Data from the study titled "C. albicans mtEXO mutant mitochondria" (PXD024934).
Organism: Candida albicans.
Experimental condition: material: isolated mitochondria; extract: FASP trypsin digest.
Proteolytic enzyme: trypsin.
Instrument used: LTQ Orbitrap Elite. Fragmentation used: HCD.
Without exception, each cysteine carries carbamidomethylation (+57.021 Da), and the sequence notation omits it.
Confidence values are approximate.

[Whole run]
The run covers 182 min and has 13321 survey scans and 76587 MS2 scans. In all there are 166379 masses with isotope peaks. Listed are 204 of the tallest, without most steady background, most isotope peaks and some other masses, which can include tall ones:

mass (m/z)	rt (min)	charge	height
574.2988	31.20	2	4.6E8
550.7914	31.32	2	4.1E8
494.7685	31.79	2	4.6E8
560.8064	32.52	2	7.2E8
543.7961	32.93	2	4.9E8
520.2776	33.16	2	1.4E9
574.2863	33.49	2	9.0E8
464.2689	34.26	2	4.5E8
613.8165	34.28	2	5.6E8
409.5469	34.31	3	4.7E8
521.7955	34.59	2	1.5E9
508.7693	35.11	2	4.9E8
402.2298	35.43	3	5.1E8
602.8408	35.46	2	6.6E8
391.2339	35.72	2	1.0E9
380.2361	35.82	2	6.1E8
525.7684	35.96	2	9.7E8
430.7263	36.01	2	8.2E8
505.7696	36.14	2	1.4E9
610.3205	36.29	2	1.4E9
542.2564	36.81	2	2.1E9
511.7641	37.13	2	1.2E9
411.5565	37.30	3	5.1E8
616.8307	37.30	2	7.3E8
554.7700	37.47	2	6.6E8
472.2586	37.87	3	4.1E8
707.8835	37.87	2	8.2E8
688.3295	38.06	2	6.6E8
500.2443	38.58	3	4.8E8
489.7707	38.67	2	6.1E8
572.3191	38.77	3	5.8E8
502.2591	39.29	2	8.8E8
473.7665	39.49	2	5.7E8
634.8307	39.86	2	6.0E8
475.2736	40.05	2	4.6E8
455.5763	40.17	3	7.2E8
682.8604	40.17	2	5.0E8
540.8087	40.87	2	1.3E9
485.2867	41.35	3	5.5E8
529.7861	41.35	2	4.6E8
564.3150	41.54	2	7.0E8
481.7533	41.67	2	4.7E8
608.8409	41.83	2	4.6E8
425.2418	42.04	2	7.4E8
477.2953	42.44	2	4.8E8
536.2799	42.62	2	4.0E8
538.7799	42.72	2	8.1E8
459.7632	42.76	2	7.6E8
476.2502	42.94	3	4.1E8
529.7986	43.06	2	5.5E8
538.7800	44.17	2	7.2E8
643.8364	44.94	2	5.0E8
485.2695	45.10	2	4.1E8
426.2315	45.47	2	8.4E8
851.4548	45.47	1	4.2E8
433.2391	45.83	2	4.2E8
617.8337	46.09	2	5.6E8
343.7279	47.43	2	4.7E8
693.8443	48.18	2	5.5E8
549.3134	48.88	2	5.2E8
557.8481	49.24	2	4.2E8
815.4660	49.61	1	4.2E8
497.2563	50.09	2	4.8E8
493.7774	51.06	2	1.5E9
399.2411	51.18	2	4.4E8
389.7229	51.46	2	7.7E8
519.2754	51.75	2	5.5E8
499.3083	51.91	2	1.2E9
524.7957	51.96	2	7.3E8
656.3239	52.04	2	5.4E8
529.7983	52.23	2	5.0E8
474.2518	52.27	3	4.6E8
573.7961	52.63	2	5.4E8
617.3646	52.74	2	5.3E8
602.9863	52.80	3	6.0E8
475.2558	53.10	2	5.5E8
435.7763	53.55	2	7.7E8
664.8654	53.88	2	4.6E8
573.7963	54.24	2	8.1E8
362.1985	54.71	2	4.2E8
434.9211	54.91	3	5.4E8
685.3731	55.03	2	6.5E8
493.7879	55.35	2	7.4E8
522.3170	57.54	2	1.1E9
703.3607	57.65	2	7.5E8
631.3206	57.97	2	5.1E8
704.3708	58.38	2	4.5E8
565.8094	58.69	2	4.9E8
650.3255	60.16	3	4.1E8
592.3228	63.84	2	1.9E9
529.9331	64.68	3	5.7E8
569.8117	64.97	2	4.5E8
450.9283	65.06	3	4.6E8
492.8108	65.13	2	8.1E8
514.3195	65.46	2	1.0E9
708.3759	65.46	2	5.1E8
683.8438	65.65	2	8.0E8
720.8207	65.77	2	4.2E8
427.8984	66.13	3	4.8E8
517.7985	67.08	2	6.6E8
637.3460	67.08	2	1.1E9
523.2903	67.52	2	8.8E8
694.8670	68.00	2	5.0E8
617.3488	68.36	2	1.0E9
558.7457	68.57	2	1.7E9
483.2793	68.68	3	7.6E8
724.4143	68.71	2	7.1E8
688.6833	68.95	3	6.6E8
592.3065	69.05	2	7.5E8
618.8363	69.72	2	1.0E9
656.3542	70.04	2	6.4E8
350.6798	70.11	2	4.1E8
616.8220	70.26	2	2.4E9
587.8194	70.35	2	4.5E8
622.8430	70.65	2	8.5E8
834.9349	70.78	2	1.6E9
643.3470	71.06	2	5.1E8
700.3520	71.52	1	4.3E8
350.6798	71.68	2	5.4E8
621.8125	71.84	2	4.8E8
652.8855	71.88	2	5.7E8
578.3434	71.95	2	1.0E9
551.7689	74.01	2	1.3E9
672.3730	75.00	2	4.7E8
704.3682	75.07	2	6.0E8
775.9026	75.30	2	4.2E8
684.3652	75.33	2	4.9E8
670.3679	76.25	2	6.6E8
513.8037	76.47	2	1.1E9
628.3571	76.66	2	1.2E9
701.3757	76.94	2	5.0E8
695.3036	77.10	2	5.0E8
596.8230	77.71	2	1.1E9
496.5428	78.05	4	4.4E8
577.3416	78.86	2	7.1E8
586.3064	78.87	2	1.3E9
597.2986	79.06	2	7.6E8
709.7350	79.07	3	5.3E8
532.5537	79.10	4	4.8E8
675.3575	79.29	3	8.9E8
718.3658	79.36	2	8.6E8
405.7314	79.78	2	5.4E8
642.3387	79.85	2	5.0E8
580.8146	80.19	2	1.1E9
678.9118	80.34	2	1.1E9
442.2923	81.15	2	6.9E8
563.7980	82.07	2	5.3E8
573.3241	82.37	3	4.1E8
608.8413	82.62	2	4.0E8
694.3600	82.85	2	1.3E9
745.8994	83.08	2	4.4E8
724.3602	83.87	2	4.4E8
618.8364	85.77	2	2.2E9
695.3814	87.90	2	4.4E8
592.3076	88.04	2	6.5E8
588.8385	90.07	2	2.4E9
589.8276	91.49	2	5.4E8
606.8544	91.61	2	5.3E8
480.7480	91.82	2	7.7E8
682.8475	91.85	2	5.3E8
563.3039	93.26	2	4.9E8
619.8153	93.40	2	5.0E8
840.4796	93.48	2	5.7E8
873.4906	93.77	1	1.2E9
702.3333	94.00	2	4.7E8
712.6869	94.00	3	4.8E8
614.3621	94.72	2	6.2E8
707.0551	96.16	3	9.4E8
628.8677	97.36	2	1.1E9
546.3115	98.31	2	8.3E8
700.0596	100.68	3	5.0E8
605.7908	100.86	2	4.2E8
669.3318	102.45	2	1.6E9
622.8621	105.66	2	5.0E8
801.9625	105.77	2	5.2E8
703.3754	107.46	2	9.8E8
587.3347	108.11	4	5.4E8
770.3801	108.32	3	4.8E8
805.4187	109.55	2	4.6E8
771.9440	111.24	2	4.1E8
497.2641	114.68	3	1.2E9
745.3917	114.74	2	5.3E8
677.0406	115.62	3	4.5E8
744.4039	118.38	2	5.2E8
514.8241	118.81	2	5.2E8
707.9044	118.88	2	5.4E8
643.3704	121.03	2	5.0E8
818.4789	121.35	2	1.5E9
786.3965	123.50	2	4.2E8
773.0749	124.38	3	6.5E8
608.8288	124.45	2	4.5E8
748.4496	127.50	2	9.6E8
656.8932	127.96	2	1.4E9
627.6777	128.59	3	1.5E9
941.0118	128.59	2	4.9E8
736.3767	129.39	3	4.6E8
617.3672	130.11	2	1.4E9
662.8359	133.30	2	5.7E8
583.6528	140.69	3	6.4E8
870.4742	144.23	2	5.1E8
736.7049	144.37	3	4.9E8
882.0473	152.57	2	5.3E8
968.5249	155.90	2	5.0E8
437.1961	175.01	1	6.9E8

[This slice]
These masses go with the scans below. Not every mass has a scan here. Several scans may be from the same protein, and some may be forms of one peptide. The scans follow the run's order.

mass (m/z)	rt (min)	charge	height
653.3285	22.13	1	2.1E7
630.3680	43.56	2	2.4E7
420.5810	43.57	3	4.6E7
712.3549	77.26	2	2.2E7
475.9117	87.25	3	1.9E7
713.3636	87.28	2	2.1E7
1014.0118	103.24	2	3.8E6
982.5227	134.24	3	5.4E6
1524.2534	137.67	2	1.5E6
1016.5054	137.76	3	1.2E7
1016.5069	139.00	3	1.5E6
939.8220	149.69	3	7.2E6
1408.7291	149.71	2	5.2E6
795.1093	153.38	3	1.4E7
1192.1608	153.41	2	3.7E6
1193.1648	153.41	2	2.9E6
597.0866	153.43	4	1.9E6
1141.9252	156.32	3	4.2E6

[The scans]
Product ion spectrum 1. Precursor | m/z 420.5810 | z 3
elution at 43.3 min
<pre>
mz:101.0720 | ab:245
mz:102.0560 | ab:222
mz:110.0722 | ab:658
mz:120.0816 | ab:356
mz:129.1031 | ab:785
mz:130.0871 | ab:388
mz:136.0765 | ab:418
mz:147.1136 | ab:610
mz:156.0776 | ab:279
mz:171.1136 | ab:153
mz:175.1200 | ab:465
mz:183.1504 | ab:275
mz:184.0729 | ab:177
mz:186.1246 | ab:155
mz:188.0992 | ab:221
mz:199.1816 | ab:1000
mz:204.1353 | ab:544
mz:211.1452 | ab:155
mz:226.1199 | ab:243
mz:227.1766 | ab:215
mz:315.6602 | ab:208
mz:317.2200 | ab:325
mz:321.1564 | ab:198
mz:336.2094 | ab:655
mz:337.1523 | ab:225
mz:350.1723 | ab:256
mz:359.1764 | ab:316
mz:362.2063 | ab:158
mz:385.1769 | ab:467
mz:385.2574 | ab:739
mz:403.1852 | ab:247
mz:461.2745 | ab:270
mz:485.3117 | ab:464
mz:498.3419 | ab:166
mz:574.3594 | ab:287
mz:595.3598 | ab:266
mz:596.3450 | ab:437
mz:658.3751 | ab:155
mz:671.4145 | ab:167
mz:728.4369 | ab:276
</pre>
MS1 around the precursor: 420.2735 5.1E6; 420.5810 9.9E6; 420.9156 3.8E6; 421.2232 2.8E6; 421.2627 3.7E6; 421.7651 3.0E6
Fragment ions:
ion	m/z
imm(Q)	101.07
imm(H)	110.07
y1-H2O	129.10
y1-NH3	130.09
y1	147.11
y2-H2O	186.12
y2	204.14
b5²⁺	315.66
y3	317.22
b6-H2O²⁺	350.17
b6²⁺	359.18
b3-H2O	385.18
b3	403.19
Putative peptide: HQHLNSLILGK
Confidence: confident
Source protein: Phosphatidyl synthase (CAALFM_C105160CA, A0A1D8PDH0)

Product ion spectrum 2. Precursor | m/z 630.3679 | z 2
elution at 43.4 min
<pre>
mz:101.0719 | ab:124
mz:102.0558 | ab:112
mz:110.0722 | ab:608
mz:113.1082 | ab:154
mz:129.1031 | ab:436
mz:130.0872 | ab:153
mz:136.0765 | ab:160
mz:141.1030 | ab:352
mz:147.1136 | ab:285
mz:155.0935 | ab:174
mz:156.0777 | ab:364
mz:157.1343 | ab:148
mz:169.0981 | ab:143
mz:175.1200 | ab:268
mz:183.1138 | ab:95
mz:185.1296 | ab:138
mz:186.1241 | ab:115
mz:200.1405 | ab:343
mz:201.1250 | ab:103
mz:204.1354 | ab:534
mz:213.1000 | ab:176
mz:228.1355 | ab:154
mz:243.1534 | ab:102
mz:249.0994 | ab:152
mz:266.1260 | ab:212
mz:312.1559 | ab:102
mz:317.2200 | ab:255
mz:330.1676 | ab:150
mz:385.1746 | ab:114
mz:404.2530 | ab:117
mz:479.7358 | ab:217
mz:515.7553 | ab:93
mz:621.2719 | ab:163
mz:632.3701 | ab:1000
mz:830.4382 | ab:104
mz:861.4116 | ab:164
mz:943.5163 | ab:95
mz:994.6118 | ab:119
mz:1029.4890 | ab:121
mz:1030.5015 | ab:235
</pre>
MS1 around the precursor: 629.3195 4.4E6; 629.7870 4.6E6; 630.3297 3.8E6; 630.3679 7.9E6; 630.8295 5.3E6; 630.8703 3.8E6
The same neutral mass as scan 1, in a different charge state and at about the same time. The peaks in common include scan 1's y1, y2 and y3.
Fragment ions:
ion	m/z
imm(Q)	101.07
imm(H)	110.07
y1-H2O	129.10
y1-NH3	130.09
y1	147.11
y2-H2O	186.12
y2	204.14
b2-NH3	249.10
b2	266.13
y3	317.22
b3-H2O	385.17
b7	830.44
b8	943.52
y9	994.61
Putative peptide: HQHLNSLILGK
Confidence: confident
Source protein: Phosphatidyl synthase (CAALFM_C105160CA, A0A1D8PDH0)

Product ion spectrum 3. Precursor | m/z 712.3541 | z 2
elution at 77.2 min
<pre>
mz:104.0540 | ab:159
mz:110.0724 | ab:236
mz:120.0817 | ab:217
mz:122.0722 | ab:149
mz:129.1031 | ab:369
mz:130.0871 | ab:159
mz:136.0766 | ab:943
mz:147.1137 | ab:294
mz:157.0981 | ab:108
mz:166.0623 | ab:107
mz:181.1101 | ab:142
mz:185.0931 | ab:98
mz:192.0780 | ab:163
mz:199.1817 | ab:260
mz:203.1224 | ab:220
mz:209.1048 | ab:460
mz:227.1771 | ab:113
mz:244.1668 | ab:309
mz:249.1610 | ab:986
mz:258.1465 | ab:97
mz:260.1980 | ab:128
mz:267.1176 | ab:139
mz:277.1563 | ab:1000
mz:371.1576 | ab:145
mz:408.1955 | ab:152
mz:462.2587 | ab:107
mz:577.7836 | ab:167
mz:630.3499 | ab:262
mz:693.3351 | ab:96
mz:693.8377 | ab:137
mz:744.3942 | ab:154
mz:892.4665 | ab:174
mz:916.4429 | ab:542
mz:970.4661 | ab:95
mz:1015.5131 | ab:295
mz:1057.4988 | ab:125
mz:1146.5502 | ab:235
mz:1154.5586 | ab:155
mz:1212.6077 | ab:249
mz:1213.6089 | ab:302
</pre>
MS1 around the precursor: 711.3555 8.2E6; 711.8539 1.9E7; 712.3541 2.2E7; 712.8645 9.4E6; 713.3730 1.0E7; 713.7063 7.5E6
Fragment ions:
ion	m/z
imm(M)	104.05
y1-H2O	129.10
y1-NH3	130.09
imm(Y)	136.08
y1	147.11
int VG	157.10
a2	249.16
y2	260.20
b2	277.16
int PASD	371.16
b3	408.20
y4	462.26
y6	630.35
y7	744.39
y9	916.44
y10	1015.51
y11	1146.55
Putative peptide: IYMVGDNPASDIK selected as M+1
Confidence: confident
Source protein: Phosphatidyl synthase (CAALFM_C105160CA, A0A1D8PDH0)

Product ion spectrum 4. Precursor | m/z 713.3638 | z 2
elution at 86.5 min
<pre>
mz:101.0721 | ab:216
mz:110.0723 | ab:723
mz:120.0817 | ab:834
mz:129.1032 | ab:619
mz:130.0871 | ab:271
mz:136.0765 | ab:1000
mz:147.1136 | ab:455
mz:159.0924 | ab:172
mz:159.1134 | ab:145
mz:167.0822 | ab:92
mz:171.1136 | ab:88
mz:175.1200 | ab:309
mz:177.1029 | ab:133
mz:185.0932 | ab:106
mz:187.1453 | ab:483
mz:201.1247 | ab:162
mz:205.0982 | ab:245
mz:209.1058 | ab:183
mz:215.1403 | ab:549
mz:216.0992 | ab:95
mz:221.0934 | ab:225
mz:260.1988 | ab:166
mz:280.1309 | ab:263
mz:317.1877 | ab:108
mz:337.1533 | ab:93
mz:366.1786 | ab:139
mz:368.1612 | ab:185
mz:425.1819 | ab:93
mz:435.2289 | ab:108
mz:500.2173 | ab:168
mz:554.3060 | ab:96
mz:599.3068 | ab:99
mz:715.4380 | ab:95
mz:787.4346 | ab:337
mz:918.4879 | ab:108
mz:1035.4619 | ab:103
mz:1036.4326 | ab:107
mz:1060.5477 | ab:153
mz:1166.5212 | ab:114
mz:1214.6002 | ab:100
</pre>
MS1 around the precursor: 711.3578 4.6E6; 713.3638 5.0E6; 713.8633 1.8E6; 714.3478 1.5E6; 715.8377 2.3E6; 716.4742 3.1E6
Fragment ions:
ion	m/z
a2	101.07
imm(H)	110.07
y1-H2O	129.10
y1-NH3	130.09
y1	147.11
imm(W)	159.09
y2	260.20
b10-NH3	1036.43
b11	1166.52
Putative peptide: GANDHGWESVLLK
Confidence: possible
Source protein: Phosphatidyl synthase (CAALFM_C105160CA, A0A1D8PDH0), if the peptide is right

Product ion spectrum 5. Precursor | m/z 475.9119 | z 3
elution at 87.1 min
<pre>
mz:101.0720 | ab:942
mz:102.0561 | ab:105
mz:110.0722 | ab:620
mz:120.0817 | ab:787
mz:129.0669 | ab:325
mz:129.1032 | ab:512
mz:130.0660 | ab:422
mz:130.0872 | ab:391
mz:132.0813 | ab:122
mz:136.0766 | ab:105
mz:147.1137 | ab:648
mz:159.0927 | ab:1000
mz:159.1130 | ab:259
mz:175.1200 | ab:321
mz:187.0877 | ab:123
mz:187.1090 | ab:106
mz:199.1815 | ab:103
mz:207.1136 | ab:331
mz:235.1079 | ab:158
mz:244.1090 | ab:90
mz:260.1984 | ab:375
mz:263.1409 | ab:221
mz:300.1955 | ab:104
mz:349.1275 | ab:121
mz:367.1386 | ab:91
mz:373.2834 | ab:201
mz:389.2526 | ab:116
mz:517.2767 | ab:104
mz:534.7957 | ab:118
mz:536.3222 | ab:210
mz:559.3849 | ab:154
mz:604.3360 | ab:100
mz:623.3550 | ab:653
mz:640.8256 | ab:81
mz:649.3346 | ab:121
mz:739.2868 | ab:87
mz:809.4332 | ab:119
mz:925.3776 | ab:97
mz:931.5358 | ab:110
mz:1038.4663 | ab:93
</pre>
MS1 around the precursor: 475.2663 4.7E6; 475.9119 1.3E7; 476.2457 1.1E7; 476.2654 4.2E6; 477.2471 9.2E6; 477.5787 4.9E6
Fragment ions:
ion	m/z
a2	101.07
imm(E)	102.06
imm(H)	110.07
b2	129.07
y1-H2O	129.10
y1-NH3	130.09
y1	147.11
imm(W)	159.09
int SV-CO	159.11
int SV	187.11
int GW	244.11
y2	260.20
int SVL	300.20
int NDH	367.14
y3	373.28
y9²⁺	534.80
y5	559.38
y11-NH3²⁺	640.83
y11²⁺	649.33
y8	931.54
Putative peptide: GANDHGWESVLLK
Confidence: confident
Source protein: Phosphatidyl synthase (CAALFM_C105160CA, A0A1D8PDH0)

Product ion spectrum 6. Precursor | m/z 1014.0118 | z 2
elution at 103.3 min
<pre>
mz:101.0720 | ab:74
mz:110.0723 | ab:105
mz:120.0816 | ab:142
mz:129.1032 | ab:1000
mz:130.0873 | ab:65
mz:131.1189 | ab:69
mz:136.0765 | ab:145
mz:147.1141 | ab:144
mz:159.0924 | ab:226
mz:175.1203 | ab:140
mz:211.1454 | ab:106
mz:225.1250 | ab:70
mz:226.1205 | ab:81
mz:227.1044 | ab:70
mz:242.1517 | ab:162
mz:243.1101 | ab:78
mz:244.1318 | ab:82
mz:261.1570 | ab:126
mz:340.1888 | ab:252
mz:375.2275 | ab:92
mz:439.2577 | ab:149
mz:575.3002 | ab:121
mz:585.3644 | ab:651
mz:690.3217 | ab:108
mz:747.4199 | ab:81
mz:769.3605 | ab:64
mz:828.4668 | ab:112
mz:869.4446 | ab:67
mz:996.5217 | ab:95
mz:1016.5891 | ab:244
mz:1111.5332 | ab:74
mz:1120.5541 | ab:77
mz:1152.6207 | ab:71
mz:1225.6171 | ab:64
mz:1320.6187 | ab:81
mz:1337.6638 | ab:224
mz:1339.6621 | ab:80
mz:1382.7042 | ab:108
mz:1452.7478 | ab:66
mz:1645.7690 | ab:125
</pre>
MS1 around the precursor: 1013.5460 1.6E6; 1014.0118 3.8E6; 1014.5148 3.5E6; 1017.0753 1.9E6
Fragment ions:
ion	m/z
imm(Q)	101.07
imm(H)	110.07
imm(F)	120.08
y1-H2O	129.10
y1-NH3	130.09
imm(Y)	136.08
y1	147.11
imm(W)	159.09
b2-NH3	225.13
b2	242.15
y2-NH3	244.13
y2	261.16
y4	575.30
y5	690.32
b9	1111.53
y9	1152.62
b12	1452.75
Putative peptide: IQYDFAHHVLIDWQNK
Confidence: probable
Source protein: Phosphatidyl synthase (CAALFM_C105160CA, A0A1D8PDH0)

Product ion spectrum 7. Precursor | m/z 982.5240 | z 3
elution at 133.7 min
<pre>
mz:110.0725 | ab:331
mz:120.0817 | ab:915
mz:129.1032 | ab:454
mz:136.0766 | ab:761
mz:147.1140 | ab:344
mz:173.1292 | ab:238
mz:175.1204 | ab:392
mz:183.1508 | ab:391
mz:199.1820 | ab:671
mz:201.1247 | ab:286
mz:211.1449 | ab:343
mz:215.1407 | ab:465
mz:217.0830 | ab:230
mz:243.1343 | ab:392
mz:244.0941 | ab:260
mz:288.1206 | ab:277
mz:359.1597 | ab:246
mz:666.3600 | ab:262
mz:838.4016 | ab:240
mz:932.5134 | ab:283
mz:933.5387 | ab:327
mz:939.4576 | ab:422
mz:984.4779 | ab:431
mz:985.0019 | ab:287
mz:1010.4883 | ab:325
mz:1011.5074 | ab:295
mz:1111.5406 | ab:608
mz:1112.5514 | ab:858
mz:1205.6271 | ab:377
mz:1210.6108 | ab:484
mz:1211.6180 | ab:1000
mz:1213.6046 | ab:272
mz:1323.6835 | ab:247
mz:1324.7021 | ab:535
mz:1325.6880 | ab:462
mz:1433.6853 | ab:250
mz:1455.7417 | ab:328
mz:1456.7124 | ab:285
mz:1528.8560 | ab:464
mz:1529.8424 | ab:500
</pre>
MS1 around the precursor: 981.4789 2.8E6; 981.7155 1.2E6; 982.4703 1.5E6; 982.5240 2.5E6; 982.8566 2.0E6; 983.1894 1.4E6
Fragment ions:
ion	m/z
imm(F)	120.08
y1-H2O	129.10
y1	147.11
a2	199.18
y8	932.51
y17-NH3²⁺	933.54
y11	1205.63
y14	1528.86
Putative peptide: LINEDFNSEQILPILGSEPTNTPFKK selected as M+1
Confidence: possible
Source protein: Phosphatidyl synthase (CAALFM_C105160CA, A0A1D8PDH0), if the peptide is right

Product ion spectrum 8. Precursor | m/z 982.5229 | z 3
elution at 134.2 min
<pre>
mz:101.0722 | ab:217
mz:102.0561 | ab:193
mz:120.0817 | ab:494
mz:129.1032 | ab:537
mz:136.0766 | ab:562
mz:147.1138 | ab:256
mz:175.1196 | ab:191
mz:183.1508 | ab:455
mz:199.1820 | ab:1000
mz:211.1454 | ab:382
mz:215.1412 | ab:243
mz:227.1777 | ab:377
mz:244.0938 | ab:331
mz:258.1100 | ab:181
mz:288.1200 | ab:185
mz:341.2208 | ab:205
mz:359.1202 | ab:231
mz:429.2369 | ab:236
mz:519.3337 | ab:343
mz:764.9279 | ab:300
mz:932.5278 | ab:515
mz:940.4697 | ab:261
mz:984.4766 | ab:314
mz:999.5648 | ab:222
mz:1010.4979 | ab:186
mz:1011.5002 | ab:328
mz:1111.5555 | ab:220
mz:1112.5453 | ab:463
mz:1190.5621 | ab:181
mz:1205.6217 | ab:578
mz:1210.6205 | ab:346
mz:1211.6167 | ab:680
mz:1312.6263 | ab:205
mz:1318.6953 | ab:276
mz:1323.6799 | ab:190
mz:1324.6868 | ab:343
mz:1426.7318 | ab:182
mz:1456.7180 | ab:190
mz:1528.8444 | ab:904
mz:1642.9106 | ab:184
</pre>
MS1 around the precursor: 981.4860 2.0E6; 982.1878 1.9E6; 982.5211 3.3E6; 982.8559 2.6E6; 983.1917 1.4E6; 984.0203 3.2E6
Fragment ions:
ion	m/z
imm(Q)	101.07
imm(E)	102.06
imm(F)	120.08
y1-H2O	129.10
y1	147.11
a2	199.18
b2	227.18
b3	341.22
int NED	359.12
y4	519.33
y14²⁺	764.93
y8	932.53
y11	1205.62
y12	1318.70
y14	1528.84
Putative peptide: LINEDFNSEQILPILGSEPTNTPFKK selected as M+1
Confidence: probable
Source protein: Phosphatidyl synthase (CAALFM_C105160CA, A0A1D8PDH0)

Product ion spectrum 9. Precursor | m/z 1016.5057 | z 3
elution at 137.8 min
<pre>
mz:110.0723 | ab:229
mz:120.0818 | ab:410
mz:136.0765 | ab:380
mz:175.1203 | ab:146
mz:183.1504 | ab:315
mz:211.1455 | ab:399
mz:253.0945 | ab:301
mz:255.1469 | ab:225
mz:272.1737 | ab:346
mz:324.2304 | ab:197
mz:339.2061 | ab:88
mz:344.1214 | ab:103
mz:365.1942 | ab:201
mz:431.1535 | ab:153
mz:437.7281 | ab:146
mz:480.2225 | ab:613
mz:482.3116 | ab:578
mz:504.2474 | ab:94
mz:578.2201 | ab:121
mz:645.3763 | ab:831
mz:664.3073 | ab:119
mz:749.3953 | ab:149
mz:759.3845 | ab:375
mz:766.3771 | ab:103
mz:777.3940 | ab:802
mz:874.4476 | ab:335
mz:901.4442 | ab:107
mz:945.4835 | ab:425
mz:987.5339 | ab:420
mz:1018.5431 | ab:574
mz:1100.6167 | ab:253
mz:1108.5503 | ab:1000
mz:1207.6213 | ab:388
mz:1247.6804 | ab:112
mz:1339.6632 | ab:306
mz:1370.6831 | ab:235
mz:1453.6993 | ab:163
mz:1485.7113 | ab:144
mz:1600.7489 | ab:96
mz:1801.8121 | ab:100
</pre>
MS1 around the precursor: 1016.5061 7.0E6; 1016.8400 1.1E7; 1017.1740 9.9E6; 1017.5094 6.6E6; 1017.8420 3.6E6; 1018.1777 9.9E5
Fragment ions:
ion	m/z
imm(H)	110.07
imm(F)	120.08
imm(Y)	136.08
y1	175.12
int IP-CO	183.15
int IP	211.15
int HD	253.09
y2-NH3	255.15
y2	272.17
int IPI	324.23
int NND	344.12
b3	365.19
int SNND	431.15
b8²⁺	437.73
b4	480.22
y4	482.31
y5	645.38
b6	664.31
a7	749.40
b7-H2O	759.38
b7	777.39
b8	874.45
y8	945.48
b9	987.53
b10	1100.62
y9	1108.55
y10	1207.62
b11	1247.68
y11	1370.68
y12	1485.71
Putative peptide: NLHDPSIPIIFSNNDYVYANDYPLPR
Confidence: confident
Source protein: Phosphatidyl synthase (CAALFM_C105160CA, A0A1D8PDH0)

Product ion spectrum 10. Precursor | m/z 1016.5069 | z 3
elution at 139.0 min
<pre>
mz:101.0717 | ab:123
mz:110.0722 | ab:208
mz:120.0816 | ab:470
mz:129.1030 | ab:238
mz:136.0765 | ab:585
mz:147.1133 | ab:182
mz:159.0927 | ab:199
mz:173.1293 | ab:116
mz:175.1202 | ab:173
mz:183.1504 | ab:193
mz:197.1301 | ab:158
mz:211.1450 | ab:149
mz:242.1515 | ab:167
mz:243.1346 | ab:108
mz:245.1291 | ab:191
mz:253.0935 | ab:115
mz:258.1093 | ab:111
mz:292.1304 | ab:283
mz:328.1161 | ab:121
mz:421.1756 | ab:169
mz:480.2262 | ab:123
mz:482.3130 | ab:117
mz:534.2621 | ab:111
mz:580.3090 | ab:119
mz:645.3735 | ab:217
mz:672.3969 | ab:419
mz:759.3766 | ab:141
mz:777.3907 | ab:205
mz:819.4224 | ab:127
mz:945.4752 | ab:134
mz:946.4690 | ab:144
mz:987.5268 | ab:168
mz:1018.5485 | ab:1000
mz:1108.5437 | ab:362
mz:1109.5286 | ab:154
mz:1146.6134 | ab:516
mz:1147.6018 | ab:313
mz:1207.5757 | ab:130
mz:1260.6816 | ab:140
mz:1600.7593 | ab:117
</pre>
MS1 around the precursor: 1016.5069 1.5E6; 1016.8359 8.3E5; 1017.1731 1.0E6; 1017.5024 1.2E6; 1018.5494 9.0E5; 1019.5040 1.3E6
Same precursor as scan 9. The peaks in common include that scan's b4, b7, b9, y1, y4, y5, y8 and y9.
Fragment ions:
ion	m/z
imm(H)	110.07
imm(F)	120.08
imm(Y)	136.08
y1	175.12
b4	480.23
y4	482.31
y5	645.37
b7-H2O	759.38
b7	777.39
y8	945.48
b9	987.53
y9	1108.54
Putative peptide: NLHDPSIPIIFSNNDYVYANDYPLPR
Confidence: probable
Source protein: Phosphatidyl synthase (CAALFM_C105160CA, A0A1D8PDH0)

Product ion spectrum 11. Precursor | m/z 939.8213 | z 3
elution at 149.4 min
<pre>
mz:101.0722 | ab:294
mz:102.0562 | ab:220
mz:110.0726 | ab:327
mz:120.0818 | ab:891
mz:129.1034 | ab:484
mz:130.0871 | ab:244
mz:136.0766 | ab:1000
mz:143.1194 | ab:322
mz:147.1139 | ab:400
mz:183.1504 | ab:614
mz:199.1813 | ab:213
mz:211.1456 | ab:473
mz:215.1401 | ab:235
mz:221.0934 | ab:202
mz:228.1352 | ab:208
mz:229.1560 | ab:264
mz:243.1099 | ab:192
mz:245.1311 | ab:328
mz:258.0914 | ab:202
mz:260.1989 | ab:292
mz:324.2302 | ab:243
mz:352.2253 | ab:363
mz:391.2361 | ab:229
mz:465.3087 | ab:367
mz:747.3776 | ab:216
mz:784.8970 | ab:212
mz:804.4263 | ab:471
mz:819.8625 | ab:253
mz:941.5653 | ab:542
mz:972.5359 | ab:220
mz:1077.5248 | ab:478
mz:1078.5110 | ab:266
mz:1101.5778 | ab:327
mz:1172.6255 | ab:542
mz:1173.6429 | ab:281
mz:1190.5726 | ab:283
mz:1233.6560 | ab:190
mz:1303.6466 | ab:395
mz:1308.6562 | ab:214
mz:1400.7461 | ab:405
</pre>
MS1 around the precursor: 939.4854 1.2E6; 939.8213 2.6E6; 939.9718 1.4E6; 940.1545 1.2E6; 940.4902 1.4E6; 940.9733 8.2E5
Fragment ions:
ion	m/z
imm(Q)	101.07
imm(E)	102.06
imm(F)	120.08
y1-H2O	129.10
y1-NH3	130.09
y1	147.11
a2	199.18
int ILP	324.23
y3	391.24
y7	804.43
y10	1077.52
y13	1400.75
Putative peptide: LINEDFNSEQILPILGSEPTNTPFK selected as M+1
Confidence: possible
Source protein: Phosphatidyl synthase (CAALFM_C105160CA, A0A1D8PDH0), if the peptide is right

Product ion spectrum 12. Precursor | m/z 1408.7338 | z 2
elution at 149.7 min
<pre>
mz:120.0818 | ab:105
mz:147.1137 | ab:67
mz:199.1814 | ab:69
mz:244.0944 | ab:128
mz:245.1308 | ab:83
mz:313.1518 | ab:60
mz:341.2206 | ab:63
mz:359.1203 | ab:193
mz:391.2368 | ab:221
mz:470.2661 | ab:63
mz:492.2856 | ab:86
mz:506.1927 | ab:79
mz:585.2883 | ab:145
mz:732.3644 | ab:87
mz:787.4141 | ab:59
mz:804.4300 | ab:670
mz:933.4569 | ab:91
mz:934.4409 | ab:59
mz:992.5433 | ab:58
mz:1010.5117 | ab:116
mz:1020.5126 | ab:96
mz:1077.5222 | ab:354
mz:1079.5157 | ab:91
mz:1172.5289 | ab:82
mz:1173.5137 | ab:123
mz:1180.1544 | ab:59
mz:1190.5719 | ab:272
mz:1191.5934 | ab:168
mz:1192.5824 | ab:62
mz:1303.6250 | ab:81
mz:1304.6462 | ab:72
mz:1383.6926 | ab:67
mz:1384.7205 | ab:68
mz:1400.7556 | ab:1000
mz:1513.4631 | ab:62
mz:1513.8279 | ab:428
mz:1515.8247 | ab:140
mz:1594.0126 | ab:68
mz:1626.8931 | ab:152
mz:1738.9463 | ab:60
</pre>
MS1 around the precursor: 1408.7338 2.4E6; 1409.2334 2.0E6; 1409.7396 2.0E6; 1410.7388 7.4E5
Fragment ions:
ion	m/z
imm(F)	120.08
y1	147.11
a2	199.18
int NE	244.09
int PF	245.13
int PTN	313.15
b3	341.22
int NED	359.12
y3	391.24
b4	470.27
y4	492.29
int NEDF	506.19
b5	585.29
b6	732.36
y7-NH3	787.41
y7	804.43
y8	933.46
y9	1020.51
y10	1077.52
b10-H2O	1172.53
b10-NH3	1173.51
b11	1303.63
y13-NH3	1383.69
y13	1400.76
y14	1513.83
y15	1626.89
Putative peptide: LINEDFNSEQILPILGSEPTNTPFK
Confidence: confident
Source protein: Phosphatidyl synthase (CAALFM_C105160CA, A0A1D8PDH0)

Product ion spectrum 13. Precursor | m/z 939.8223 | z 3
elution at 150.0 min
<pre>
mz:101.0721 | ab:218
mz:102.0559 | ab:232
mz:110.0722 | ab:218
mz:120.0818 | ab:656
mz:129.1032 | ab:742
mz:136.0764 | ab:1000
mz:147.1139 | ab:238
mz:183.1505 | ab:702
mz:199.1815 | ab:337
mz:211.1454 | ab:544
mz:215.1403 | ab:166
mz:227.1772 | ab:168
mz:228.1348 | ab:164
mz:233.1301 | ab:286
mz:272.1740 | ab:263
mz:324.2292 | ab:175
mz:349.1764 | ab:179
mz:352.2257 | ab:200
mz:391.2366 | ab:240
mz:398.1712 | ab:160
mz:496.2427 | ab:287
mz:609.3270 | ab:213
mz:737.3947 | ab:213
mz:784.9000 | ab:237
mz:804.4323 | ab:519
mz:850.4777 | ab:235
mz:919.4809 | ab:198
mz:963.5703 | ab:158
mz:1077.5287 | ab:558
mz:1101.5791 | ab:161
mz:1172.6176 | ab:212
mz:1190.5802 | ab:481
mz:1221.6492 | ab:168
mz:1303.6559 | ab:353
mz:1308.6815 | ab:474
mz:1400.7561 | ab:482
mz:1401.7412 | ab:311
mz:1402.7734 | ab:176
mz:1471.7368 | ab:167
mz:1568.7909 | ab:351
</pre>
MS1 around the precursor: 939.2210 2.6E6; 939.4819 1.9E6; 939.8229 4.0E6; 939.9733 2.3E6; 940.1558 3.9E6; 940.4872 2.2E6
Fragment ions:
ion	m/z
imm(Q)	101.07
imm(E)	102.06
imm(F)	120.08
y1-H2O	129.10
y1	147.11
a2	199.18
b2	227.18
int ILP	324.23
y3	391.24
y7	804.43
y10	1077.53
y13	1400.76
Putative peptide: LINEDFNSEQILPILGSEPTNTPFK selected as M+1
Confidence: probable
Source protein: Phosphatidyl synthase (CAALFM_C105160CA, A0A1D8PDH0)

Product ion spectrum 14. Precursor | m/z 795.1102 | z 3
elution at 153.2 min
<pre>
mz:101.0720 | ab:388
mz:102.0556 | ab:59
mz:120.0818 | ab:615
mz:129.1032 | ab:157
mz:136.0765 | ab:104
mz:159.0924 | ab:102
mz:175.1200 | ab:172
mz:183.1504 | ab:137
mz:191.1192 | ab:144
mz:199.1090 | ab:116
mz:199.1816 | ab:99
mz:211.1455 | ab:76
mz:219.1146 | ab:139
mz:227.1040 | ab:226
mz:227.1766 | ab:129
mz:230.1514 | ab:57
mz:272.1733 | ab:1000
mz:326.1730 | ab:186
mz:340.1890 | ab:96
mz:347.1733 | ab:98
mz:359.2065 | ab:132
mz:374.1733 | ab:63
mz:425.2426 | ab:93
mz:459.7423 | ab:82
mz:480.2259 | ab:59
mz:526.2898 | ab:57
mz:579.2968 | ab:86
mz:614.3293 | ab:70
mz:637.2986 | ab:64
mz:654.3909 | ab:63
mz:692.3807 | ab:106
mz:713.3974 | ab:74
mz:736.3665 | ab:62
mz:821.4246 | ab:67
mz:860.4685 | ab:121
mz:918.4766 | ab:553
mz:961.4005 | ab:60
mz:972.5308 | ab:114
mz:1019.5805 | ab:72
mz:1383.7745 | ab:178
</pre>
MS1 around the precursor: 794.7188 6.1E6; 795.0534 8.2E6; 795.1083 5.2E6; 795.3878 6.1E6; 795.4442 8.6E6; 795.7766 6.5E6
Fragment ions:
ion	m/z
imm(Q)	101.07
imm(E)	102.06
imm(F)	120.08
y1	175.12
int PI-CO	183.15
a2	191.12
int PI	211.15
b2	219.11
int TK	230.15
y2	272.17
int PID	326.17
int PIE	340.19
b3	347.17
int PIDV	425.24
int PIDVT	526.29
y5	614.33
int PIDVTK	654.39
y6	713.40
y7	860.47
y12	1383.77
Putative peptide: FAQPIDVTKPIEAIFVLNDPR
Confidence: probable
Source protein: Phosphatidyl synthase (CAALFM_C105160CA, A0A1D8PDH0)

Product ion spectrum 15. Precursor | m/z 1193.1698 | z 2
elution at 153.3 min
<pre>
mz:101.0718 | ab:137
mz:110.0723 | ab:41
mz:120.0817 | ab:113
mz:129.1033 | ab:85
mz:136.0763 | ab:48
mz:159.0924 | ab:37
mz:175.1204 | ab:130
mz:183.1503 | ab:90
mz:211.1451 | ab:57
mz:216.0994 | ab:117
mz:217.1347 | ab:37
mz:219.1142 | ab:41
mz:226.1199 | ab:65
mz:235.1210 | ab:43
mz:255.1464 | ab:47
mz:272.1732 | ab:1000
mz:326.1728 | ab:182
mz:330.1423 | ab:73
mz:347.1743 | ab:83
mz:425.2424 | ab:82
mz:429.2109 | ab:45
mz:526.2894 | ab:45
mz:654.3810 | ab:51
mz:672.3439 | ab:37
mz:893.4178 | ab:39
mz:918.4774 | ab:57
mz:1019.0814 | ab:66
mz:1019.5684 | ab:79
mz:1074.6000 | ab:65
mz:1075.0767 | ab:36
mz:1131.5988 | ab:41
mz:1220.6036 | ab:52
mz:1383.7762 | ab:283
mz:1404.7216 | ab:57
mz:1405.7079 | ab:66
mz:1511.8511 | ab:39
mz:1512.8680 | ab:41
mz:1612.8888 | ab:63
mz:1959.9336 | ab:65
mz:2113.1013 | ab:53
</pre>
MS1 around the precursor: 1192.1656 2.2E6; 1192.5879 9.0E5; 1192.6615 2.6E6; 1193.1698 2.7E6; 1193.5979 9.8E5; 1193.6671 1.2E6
Fragment ions:
ion	m/z
imm(Q)	101.07
imm(F)	120.08
y1	175.12
int PI-CO	183.15
int PI	211.15
b2	219.11
int QP	226.12
y2-NH3	255.15
y2	272.17
int PID	326.17
b3	347.17
int PIDV	425.24
int PIDVT	526.29
b6	672.34
y18²⁺	1019.08
y19-NH3²⁺	1074.60
y12	1383.78
Putative peptide: FAQPIDVTKPIEAIFVLNDPR selected as M+2
Confidence: probable
Source protein: Phosphatidyl synthase (CAALFM_C105160CA, A0A1D8PDH0)

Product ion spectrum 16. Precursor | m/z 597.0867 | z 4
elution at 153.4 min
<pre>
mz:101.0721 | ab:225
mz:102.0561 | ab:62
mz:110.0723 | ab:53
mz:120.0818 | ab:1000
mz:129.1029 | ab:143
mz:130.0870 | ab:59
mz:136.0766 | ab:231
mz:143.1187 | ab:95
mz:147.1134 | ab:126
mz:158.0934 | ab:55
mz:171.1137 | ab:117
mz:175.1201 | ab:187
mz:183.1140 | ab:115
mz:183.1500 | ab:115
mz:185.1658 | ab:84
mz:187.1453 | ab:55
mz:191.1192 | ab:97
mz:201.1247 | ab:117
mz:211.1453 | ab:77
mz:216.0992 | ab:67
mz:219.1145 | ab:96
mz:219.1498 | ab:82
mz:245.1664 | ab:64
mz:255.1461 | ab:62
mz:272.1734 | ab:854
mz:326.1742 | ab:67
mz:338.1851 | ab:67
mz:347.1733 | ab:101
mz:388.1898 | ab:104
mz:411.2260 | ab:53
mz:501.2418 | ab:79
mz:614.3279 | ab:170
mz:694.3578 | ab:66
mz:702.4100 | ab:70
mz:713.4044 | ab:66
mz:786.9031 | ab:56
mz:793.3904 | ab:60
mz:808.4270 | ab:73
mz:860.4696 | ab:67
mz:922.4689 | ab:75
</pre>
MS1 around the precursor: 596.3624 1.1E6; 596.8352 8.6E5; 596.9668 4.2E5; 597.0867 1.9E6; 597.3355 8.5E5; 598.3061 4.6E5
Fragment ions:
ion	m/z
imm(Q)	101.07
imm(E)	102.06
imm(F)	120.08
y1-NH3	158.09
y1	175.12
int VT-H2O	183.11
int PI-CO	183.15
a2	191.12
int VT	201.12
int PI	211.15
b2	219.11
y2-NH3	255.15
y2	272.17
int PID	326.17
b3	347.17
int PIEA	411.23
y4	501.24
y5	614.33
y6	713.40
y7	860.47
Putative peptide: FAQPIDVTKPIEAIFVLNDPR selected as M+2
Confidence: probable
Source protein: Phosphatidyl synthase (CAALFM_C105160CA, A0A1D8PDH0)

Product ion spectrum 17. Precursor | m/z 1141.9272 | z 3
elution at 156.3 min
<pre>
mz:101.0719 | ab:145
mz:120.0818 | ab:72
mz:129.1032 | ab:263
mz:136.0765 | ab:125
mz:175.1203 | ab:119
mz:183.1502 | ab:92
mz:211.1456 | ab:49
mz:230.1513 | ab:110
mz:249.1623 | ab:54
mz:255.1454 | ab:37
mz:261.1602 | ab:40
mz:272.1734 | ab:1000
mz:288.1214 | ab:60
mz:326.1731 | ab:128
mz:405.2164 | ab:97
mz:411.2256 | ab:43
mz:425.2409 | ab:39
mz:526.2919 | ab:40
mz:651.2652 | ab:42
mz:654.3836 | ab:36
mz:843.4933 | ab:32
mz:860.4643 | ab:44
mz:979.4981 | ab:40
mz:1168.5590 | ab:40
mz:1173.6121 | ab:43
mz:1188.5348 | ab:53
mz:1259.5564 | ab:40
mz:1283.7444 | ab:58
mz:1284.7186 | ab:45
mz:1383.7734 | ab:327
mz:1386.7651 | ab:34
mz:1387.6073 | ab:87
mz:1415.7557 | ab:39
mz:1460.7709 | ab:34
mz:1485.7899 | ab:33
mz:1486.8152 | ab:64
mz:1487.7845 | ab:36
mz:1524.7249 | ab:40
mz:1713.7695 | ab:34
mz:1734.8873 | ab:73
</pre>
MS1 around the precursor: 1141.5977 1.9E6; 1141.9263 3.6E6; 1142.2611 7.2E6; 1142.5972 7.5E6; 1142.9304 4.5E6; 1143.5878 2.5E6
Relative to scan 14, the neutral mass is about 1040.45 Da heavier. The peaks in common include scan 14's y1, y2, y7 and y12. Moved by the same mass: that scan's b2 to 1259.56 (b10 here), b3 to 1387.61 (b11 here).
Fragment ions:
ion	m/z
imm(Q)	101.07
imm(F)	120.08
imm(Y)	136.08
y1	175.12
int PI-CO	183.15
int PI	211.15
int TK	230.15
y2-NH3	255.15
int IF	261.16
y2	272.17
int PID	326.17
int PIEA	411.23
int PIDV	425.24
int PIDVT	526.29
b5	651.27
int PIDVTK	654.38
y7	860.46
y10	1173.61
b9	1188.53
b10	1259.56
y12	1383.77
b11	1387.61
Putative peptide: YTQEEFDKFAQPIDVTKPIEAIFVLNDPR
Confidence: probable
Source protein: Phosphatidyl synthase (CAALFM_C105160CA, A0A1D8PDH0)

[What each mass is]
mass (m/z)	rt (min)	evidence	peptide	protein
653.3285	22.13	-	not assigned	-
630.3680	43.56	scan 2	HQHLNSLILGK	Phosphatidyl synthase (A0A1D8PDH0)
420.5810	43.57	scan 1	HQHLNSLILGK	Phosphatidyl synthase (A0A1D8PDH0)
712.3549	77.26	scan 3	IYMVGDNPASDIK selected as M+1	Phosphatidyl synthase (A0A1D8PDH0)
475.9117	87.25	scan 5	GANDHGWESVLLK	Phosphatidyl synthase (A0A1D8PDH0)
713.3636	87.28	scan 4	GANDHGWESVLLK (uncertain)	Phosphatidyl synthase (A0A1D8PDH0), if the peptide is right
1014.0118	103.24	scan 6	IQYDFAHHVLIDWQNK	Phosphatidyl synthase (A0A1D8PDH0)
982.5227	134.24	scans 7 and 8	LINEDFNSEQILPILGSEPTNTPFKK selected as M+1	Phosphatidyl synthase (A0A1D8PDH0)
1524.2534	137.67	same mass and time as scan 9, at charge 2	NLHDPSIPIIFSNNDYVYANDYPLPR	Phosphatidyl synthase (A0A1D8PDH0)
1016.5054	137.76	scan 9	NLHDPSIPIIFSNNDYVYANDYPLPR	Phosphatidyl synthase (A0A1D8PDH0)
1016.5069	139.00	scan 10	NLHDPSIPIIFSNNDYVYANDYPLPR	Phosphatidyl synthase (A0A1D8PDH0)
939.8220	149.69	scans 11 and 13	LINEDFNSEQILPILGSEPTNTPFK selected as M+1	Phosphatidyl synthase (A0A1D8PDH0)
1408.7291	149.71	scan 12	LINEDFNSEQILPILGSEPTNTPFK	Phosphatidyl synthase (A0A1D8PDH0)
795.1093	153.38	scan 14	FAQPIDVTKPIEAIFVLNDPR	Phosphatidyl synthase (A0A1D8PDH0)
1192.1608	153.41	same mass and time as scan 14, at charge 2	FAQPIDVTKPIEAIFVLNDPR	Phosphatidyl synthase (A0A1D8PDH0)
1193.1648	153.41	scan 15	FAQPIDVTKPIEAIFVLNDPR selected as M+2	Phosphatidyl synthase (A0A1D8PDH0)
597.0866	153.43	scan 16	FAQPIDVTKPIEAIFVLNDPR selected as M+2	Phosphatidyl synthase (A0A1D8PDH0)
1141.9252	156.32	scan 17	YTQEEFDKFAQPIDVTKPIEAIFVLNDPR	Phosphatidyl synthase (A0A1D8PDH0)

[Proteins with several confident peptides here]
- Scans 1, 2, 3, 5, 6, 8, 9, 10, 12, 13, 14, 15, 16 and 17: 9 peptides of Phosphatidyl synthase (CAALFM_C105160CA, A0A1D8PDH0). These scans cover residues 170-198, 229-254, 277-287 and 291-358 of its 398 residues. Scans 4, 7 and 11 may belong here too.